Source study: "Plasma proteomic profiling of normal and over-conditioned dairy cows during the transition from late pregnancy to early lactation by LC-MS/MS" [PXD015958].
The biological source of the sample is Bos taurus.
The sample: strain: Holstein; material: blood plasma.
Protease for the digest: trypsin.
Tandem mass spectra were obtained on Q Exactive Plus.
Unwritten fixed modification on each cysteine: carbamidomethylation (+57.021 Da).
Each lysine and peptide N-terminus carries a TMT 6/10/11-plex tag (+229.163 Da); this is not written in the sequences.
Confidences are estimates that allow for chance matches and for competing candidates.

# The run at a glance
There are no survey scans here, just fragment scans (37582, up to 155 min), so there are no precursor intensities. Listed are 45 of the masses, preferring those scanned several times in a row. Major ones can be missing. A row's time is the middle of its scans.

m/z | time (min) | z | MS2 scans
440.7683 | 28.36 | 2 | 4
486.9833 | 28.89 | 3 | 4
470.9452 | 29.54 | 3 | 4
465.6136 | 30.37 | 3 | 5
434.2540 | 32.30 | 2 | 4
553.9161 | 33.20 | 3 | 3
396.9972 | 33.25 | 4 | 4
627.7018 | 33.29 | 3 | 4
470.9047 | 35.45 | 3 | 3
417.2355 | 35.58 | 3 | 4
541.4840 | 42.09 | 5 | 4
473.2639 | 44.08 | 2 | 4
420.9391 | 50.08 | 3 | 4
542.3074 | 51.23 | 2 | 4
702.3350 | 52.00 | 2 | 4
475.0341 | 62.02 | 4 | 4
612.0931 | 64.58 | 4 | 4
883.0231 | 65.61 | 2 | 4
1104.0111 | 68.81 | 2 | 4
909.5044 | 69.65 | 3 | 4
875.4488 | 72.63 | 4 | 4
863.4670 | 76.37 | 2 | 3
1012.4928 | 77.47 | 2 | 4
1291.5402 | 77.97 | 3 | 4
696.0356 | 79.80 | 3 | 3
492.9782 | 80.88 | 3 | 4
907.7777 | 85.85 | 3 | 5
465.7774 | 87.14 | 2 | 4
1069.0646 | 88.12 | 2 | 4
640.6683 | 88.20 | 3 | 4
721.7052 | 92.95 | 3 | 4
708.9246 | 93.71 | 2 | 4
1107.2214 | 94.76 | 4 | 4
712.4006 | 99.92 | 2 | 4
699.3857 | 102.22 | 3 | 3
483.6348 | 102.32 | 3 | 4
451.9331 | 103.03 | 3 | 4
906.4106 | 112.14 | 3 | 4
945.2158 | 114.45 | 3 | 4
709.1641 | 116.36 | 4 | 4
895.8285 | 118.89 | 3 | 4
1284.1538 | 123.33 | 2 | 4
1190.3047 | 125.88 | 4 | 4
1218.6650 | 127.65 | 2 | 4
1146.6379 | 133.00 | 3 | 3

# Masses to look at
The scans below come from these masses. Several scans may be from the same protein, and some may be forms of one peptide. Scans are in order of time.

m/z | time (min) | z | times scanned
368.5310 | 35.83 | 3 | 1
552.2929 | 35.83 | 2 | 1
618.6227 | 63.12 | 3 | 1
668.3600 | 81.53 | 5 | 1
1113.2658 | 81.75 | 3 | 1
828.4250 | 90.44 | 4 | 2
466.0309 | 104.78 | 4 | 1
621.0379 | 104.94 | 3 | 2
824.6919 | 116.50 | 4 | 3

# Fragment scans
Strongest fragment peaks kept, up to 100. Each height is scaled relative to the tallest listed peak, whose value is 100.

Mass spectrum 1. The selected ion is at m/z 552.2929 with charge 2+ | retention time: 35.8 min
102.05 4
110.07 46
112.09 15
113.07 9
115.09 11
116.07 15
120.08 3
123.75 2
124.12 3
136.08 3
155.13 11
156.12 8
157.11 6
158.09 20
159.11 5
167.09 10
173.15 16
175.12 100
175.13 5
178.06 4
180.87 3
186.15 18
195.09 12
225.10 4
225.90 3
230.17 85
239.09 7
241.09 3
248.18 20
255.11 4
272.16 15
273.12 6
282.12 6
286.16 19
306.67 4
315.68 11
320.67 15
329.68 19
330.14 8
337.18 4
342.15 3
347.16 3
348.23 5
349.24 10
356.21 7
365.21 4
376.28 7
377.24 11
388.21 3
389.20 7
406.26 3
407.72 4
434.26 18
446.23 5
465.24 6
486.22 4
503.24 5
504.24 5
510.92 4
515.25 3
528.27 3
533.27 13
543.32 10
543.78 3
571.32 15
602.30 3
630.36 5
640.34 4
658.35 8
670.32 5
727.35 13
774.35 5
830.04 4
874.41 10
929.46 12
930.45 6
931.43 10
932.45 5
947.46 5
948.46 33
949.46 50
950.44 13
Peptide: FGHSVGDR
Probability correct: 0.99
Protein: Inter-alpha-trypsin inhibitor heavy chain H4 (ITIH4, Q3T052)
Ion assignments: 175.12 (y1+), 446.23 (y4+), 533.27 (y5+), 670.32 (y6+), 727.35 (y7+), 377.24 (b1+), 434.26 (b2+), 571.32 (b3+), 658.35 (b4+), 329.68 (b4++), 407.72 (b6++), 929.46 (b7+), 465.24 (b7++), 157.11 (y1-H2O+), 158.09 (y1-NH3+), 273.12 (y2-NH3+), 330.14 (y3-NH3+), 515.25 (y5-H2O+), 640.34 (b4-H2O+), 320.67 (b4-H2O++), 349.24 (a1+), 406.26 (a2+), 543.32 (a3+), 543.78 (p-NH3++), 282.12 (GHS internal), 110.07 (immonium H), 112.09 (immonium R-NH3), 120.08 (immonium F), 230.17 (tag ion)

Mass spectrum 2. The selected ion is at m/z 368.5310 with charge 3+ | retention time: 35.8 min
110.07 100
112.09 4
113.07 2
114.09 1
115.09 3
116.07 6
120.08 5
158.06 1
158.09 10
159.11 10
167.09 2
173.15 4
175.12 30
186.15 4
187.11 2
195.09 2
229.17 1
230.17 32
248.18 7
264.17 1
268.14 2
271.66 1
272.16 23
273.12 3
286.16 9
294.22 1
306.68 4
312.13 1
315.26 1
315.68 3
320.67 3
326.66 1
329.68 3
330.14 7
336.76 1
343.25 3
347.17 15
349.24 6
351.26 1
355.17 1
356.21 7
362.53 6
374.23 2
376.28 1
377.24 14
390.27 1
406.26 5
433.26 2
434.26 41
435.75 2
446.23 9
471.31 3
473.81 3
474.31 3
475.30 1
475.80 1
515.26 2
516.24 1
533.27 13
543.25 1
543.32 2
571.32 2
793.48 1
The same neutral mass as scan 1, at another charge and at about the same time. Recurring here: scan 1's b1+, b2+, b3+, b4++, y1+, y4+ and y5+.
Peptide: FGHSVGDR
Probability correct: 0.99
Protein: Inter-alpha-trypsin inhibitor heavy chain H4 (ITIH4, Q3T052)
Ion assignments: 175.12 (y1+), 347.17 (y3+), 446.23 (y4+), 533.27 (y5+), 377.24 (b1+), 434.26 (b2+), 571.32 (b3+), 286.16 (b3++), 329.68 (b4++), 158.09 (y1-NH3+), 273.12 (y2-NH3+), 330.14 (y3-NH3+), 515.26 (y5-H2O+), 516.24 (y5-NH3+), 326.66 (y6-H2O++), 355.17 (y7-H2O++), 320.67 (b4-H2O++), 349.24 (a1+), 406.26 (a2+), 543.32 (a3+), 362.53 (p-H2O+++), 159.11 (SV-CO internal), 167.09 (GH-CO internal), 187.11 (SV internal), 195.09 (GH internal), 110.07 (immonium H), 112.09 (immonium R-NH3), 120.08 (immonium F), 230.17 (tag ion)

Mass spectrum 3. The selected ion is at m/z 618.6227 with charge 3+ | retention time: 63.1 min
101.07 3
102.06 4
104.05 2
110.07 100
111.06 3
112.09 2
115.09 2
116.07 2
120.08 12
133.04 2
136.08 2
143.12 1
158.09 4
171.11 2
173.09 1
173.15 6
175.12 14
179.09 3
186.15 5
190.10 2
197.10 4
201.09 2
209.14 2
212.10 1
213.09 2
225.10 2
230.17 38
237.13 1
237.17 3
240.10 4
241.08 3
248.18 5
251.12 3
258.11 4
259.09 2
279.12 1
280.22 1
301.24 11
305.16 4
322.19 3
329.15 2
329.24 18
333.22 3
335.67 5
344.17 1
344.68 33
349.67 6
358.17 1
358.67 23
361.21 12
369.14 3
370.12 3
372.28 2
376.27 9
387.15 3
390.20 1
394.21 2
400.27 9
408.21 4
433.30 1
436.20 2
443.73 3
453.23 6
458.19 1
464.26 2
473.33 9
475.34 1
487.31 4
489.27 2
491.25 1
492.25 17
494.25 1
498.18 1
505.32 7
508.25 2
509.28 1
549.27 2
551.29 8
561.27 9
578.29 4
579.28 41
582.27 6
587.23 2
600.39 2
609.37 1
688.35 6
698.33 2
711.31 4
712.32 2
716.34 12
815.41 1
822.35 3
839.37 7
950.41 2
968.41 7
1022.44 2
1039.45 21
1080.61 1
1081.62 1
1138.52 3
Peptide: MMSHVAEQEEMFR
Probability correct: 0.99
Protein: Inter-alpha-trypsin inhibitor heavy chain H4 (ITIH4, Q3T052)
Ion assignments: 175.12 (y1+), 322.19 (y2+), 453.23 (y3+), 582.27 (y4+), 711.31 (y5+), 839.37 (y6+), 968.41 (y7+), 1039.45 (y8+), 1138.52 (y9+), 361.21 (b1+), 492.25 (b2+), 579.28 (b3+), 716.34 (b4+), 358.67 (b4++), 815.41 (b5+), 408.21 (b5++), 443.73 (b6++), 508.25 (b7++), 158.09 (y1-NH3+), 305.16 (y2-NH3+), 436.20 (y3-NH3+), 822.35 (y6-NH3+), 561.27 (b3-H2O+), 698.33 (b4-H2O+), 349.67 (b4-H2O++), 333.22 (a1+), 464.26 (a2+), 551.29 (a3+), 688.35 (a4+), 143.12 (VA-CO internal), 171.11 (VA internal), 173.09 (AE-CO internal), 197.10 (SH-CO internal), 201.09 (AE internal), 209.14 (HV-CO internal), 225.10 (SH internal), 237.13 (HV internal), 240.10 (EQ-H2O internal), 241.08 (EE-H2O internal), 251.12 (MF-CO internal), 258.11 (EQ internal), 259.09 (EE internal), 279.12 (MF internal), 329.15 (AEQ internal), 369.14 (EQE-H2O internal), 387.15 (EQE internal), 458.19 (AEQE internal), 101.07 (immonium Q), 102.06 (immonium E), 104.05 (immonium M), 110.07 (immonium H), 112.09 (immonium R-NH3), 120.08 (immonium F), 230.17 (tag ion)

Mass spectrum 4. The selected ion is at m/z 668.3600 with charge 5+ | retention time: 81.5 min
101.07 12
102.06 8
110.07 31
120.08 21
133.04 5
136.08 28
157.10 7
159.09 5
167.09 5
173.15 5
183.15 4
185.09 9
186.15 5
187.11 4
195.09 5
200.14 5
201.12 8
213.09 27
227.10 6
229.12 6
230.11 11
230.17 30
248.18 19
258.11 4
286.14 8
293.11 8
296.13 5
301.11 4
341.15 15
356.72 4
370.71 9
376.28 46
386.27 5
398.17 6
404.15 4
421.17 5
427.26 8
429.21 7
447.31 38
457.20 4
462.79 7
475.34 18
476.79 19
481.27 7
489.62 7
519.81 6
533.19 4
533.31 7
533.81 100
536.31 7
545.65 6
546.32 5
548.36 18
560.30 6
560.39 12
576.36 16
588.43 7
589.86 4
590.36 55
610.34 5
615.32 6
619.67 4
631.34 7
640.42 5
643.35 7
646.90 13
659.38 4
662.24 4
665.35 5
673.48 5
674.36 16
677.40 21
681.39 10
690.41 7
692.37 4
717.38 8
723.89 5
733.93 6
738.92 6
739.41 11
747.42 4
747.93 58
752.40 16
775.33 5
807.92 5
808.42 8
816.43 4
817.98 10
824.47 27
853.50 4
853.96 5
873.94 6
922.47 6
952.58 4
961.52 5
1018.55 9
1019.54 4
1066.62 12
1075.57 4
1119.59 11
Peptide: RPQELVNLLSDPDQGVEVTGHFETAK
Probability correct: 0.99
Protein: Inter-alpha-trypsin inhibitor heavy chain H4 (ITIH4, Q3T052)
Ion assignments: 376.28 (y1+), 447.31 (y2+), 548.36 (y3+), 677.40 (y4+), 824.47 (y5+), 961.52 (y6+), 481.27 (y6++), 1018.55 (y7+), 1119.59 (y8+), 560.30 (y8++), 674.36 (y10++), 723.89 (y11++), 752.40 (y12++), 816.43 (y13++), 873.94 (y14++), 922.47 (y15++), 615.32 (y15+++), 386.27 (b1+), 370.71 (b4++), 853.50 (b5+), 427.26 (b5++), 952.58 (b6+), 476.79 (b6++), 1066.62 (b7+), 533.81 (b7++), 590.36 (b8++), 646.90 (b9++), 690.41 (b10++), 747.93 (b11++), 853.96 (b13++), 659.38 (y4-H2O+), 665.35 (y10-H2O++), 807.92 (y13-NH3++), 738.92 (b11-H2O++), 739.41 (b11-NH3++), 157.10 (GV internal), 167.09 (GH-CO internal), 185.09 (DP-CO internal), 195.09 (GH internal), 201.12 (LS internal), 213.09 (DP internal), 229.12 (VE internal), 230.11 (QE-CO internal), 258.11 (QE internal), 286.14 (GVE internal), 296.13 (TGH internal), 301.11 (DQG internal), 341.15 (PDQ internal), 398.17 (PDQG internal), 101.07 (immonium Q), 102.06 (immonium E), 110.07 (immonium H), 120.08 (immonium F), 230.17 (tag ion), 808.42 (y13-NH3++ M+1)

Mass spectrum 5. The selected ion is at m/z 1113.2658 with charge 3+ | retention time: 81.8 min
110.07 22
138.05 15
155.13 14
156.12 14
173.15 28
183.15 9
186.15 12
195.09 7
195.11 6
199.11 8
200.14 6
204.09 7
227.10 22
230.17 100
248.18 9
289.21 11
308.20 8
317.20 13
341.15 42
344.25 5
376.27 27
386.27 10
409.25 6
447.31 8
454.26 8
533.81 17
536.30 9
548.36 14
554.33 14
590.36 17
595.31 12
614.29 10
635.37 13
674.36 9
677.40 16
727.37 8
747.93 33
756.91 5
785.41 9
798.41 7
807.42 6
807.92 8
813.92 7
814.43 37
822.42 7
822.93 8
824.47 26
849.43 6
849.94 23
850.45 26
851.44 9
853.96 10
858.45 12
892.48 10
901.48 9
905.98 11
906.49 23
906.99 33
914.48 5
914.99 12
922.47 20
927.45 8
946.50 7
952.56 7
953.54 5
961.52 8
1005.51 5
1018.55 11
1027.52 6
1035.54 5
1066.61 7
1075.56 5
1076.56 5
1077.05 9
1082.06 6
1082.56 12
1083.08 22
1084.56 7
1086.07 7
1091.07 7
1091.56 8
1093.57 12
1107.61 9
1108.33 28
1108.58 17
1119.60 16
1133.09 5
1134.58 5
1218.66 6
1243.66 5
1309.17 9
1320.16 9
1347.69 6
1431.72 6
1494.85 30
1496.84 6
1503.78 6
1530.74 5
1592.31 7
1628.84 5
The same neutral mass as scan 4, in a different charge state and at about the same time. Recurring here: scan 4's y3+, y4+, y5+, y6+, y7+, y8+, y10++ and y15++.
Peptide: RPQELVNLLSDPDQGVEVTGHFETAK
Probability correct: 0.99
Protein: Inter-alpha-trypsin inhibitor heavy chain H4 (ITIH4, Q3T052)
Ion assignments: 376.27 (y1+), 447.31 (y2+), 548.36 (y3+), 677.40 (y4+), 824.47 (y5+), 961.52 (y6+), 1018.55 (y7+), 1119.60 (y8+), 1218.66 (y9+), 1347.69 (y10+), 674.36 (y10++), 1503.78 (y12+), 922.47 (y15++), 386.27 (b1+), 1066.61 (b7+), 533.81 (b7++), 590.36 (b8++), 1494.85 (b11+), 747.93 (b11++), 853.96 (b13++), 946.50 (b15++), 807.42 (y13-H2O++), 807.92 (y13-NH3++), 341.15 (PDQ internal), 110.07 (immonium H), 230.17 (tag ion)

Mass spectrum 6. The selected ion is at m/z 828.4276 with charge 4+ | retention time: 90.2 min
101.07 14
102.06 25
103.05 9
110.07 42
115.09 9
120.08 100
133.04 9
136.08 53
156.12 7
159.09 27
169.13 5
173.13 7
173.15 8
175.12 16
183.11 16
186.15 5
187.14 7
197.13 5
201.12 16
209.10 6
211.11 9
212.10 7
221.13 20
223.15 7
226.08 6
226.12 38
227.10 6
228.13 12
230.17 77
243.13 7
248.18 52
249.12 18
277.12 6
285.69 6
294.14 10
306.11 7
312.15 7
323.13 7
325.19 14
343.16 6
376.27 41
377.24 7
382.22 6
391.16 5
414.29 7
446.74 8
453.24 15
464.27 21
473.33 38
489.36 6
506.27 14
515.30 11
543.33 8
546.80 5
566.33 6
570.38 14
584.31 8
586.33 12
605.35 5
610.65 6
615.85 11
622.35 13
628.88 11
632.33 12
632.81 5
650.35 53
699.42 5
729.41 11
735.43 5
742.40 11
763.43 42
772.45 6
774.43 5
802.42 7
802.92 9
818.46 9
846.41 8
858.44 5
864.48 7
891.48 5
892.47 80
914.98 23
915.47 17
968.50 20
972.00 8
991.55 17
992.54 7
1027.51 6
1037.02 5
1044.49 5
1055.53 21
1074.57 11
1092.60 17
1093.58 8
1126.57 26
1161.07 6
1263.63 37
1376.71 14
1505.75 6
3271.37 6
Peptide: FSWIEVTFENPQVQIHASPEHVVMTR
Probability correct: 0.99
Protein: Inter-alpha-trypsin inhibitor heavy chain H4 (ITIH4, Q3T052)
Ion assignments: 175.12 (y1+), 506.27 (y4+), 605.35 (y5+), 742.40 (y6+), 968.50 (y8+), 1055.53 (y9+), 1126.57 (y10+), 1263.63 (y11+), 632.33 (y11++), 1376.71 (y12+), 802.42 (y14++), 914.98 (y16++), 972.00 (y17++), 377.24 (b1+), 464.27 (b2+), 650.35 (b3+), 763.43 (b4+), 892.47 (b5+), 991.55 (b6+), 1092.60 (b7+), 1027.51 (y18-H2O++), 1074.57 (b7-H2O+), 622.35 (a3+), 735.43 (a4+), 864.48 (a5+), 173.13 (VT-CO internal), 183.11 (VT-H2O internal), 201.12 (VT internal), 209.10 (HA internal), 212.10 (NP internal), 221.13 (TF-CO internal), 226.12 (PQ internal), 227.10 (PE internal), 228.13 (QV internal), 243.13 (IE internal), 249.12 (TF internal), 277.12 (FE internal), 325.19 (PQV internal), 391.16 (FEN internal), 453.24 (PQVQ internal), 566.33 (PQVQI internal), 101.07 (immonium Q), 102.06 (immonium E), 110.07 (immonium H), 120.08 (immonium F), 159.09 (immonium W), 230.17 (tag ion), 802.92 (y14++ M+1)

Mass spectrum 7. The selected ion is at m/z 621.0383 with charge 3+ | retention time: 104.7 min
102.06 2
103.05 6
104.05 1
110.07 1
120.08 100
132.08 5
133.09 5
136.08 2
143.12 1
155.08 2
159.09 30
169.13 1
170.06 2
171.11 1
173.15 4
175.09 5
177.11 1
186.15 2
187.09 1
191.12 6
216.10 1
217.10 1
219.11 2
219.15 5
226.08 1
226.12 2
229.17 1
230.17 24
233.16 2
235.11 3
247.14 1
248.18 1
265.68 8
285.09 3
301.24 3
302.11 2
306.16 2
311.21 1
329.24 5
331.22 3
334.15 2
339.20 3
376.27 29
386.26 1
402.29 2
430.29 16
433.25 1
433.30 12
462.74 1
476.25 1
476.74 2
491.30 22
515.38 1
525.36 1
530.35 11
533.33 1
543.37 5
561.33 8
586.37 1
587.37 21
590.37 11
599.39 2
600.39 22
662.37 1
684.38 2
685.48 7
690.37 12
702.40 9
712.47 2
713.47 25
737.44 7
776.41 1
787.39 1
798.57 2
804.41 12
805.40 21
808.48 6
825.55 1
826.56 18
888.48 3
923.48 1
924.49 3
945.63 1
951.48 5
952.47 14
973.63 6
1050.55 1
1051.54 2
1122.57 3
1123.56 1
Peptide: VTIGLLFWDGPGK
Probability correct: 0.99
Protein: Inter-alpha-trypsin inhibitor heavy chain H4 (ITIH4, Q3T052)
Ion assignments: 376.27 (y1+), 433.30 (y2+), 530.35 (y3+), 265.68 (y3++), 587.37 (y4+), 702.40 (y5+), 888.48 (y6+), 329.24 (b1+), 430.29 (b2+), 543.37 (b3+), 600.39 (b4+), 713.47 (b5+), 826.56 (b6+), 973.63 (b7+), 684.38 (y5-H2O+), 525.36 (b3-H2O+), 301.24 (a1+), 402.29 (a2+), 515.38 (a3+), 685.48 (a5+), 798.57 (a6+), 945.63 (a7+), 143.12 (IG-CO internal), 155.08 (GP internal), 171.11 (IG internal), 302.11 (WD internal), 306.16 (FW-CO internal), 334.15 (FW internal), 120.08 (immonium F), 159.09 (immonium W), 230.17 (tag ion)
Probable co-eluting peptide: TVMENFVAFVDK (3+, m/z 620.01): 491.30 (y2+), 561.33 (b3+), 590.37 (y3+), 690.37 (b4+), 737.44 (y4+), 804.41 (b5+), 808.48 (y5+), 951.48 (b6+), 1050.55 (b7+)

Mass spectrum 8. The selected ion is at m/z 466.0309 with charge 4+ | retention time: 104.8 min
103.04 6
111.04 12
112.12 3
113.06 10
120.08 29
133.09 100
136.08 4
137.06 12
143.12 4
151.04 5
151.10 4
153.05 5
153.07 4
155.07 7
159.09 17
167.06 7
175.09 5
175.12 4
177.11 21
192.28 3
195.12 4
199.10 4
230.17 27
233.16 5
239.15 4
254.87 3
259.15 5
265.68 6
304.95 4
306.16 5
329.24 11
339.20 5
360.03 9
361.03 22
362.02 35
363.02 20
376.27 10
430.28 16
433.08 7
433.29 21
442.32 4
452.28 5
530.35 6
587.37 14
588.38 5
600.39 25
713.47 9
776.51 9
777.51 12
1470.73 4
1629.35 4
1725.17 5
Same neutral mass as scan 7, at another charge and at about the same time. The peaks in common include scan 7's b2+, b4+, b5+, y1+, y2+, y3+, y3++ and y4+.
Peptide: VTIGLLFWDGPGK
Probability correct: 0.99
Protein: Inter-alpha-trypsin inhibitor heavy chain H4 (ITIH4, Q3T052)
Ion assignments: 376.27 (y1+), 433.29 (y2+), 530.35 (y3+), 265.68 (y3++), 587.37 (y4+), 329.24 (b1+), 430.28 (b2+), 600.39 (b4+), 713.47 (b5+), 120.08 (immonium F), 159.09 (immonium W), 230.17 (tag ion)

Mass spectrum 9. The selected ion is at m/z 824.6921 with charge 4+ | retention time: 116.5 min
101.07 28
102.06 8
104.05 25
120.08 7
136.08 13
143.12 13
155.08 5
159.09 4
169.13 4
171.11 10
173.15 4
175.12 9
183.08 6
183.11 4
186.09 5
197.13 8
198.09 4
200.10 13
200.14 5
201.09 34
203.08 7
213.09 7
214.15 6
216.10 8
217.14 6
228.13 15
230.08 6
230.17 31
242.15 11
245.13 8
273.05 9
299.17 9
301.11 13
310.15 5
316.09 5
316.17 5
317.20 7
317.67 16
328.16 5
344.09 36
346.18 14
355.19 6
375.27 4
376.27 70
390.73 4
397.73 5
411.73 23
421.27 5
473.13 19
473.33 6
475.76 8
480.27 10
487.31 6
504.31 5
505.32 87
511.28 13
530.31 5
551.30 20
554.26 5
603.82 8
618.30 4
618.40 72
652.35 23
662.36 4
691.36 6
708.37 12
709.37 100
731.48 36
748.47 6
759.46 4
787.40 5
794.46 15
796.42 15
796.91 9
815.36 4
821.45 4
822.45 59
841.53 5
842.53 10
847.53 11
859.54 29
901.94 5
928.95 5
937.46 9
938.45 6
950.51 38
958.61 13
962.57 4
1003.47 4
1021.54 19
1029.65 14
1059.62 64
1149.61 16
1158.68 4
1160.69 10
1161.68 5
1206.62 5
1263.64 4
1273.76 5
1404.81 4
Peptide: SYATGIQAQGGTNINDAMLMAVQLLEK
Probability correct: 0.99
Protein: Inter-alpha-trypsin inhibitor heavy chain H4 (ITIH4, Q3T052)
Ion assignments: 376.27 (y1+), 505.32 (y2+), 618.40 (y3+), 731.48 (y4+), 859.54 (y5+), 958.61 (y6+), 1029.65 (y7+), 1160.69 (y8+), 1273.76 (y9+), 1404.81 (y10+), 317.20 (b1+), 480.27 (b2+), 551.30 (b3+), 652.35 (b4+), 709.37 (b5+), 822.45 (b6+), 950.51 (b7+), 1021.54 (b8+), 1149.61 (b9+), 1263.64 (b11+), 487.31 (y2-H2O+), 841.53 (y5-H2O+), 421.27 (y5-H2O++), 691.36 (b5-H2O+), 794.46 (a6+), 143.12 (GI-CO internal), 171.11 (GI internal), 186.09 (QG internal), 198.09 (TN-H2O internal), 200.10 (QA internal), 200.14 (NI-CO internal), 203.08 (AM internal), 214.15 (IQ-CO internal), 216.10 (TN internal), 217.14 (ML-CO internal), 228.13 (NI internal), 230.08 (ND internal), 242.15 (IQ internal), 245.13 (ML internal), 299.17 (GIQ internal), 301.11 (NDA internal), 316.17 (AML internal), 328.16 (QAQ internal), 101.07 (immonium Q), 102.06 (immonium E), 104.05 (immonium M), 136.08 (immonium Y), 230.17 (tag ion)

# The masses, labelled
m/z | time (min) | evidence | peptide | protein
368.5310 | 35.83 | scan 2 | FGHSVGDR | ITIH4
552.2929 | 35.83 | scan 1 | FGHSVGDR | ITIH4
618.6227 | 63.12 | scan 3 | MMSHVAEQEEMFR | ITIH4
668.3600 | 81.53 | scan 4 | RPQELVNLLSDPDQGVEVTGHFETAK | ITIH4
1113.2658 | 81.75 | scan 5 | RPQELVNLLSDPDQGVEVTGHFETAK | ITIH4
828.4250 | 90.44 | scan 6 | FSWIEVTFENPQVQIHASPEHVVMTR | ITIH4
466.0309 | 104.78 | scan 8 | VTIGLLFWDGPGK | ITIH4
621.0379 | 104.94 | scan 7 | VTIGLLFWDGPGK | ITIH4
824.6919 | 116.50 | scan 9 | SYATGIQAQGGTNINDAMLMAVQLLEK | ITIH4

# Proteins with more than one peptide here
- Scans 1, 2, 3, 4, 5, 6, 7, 8 and 9: 6 peptides of Inter-alpha-trypsin inhibitor heavy chain H4 (ITIH4, Q3T052). These scans cover residues 340-366, 523-535, 626-633, 738-763, 766-791 and 829-841 of its 916 residues.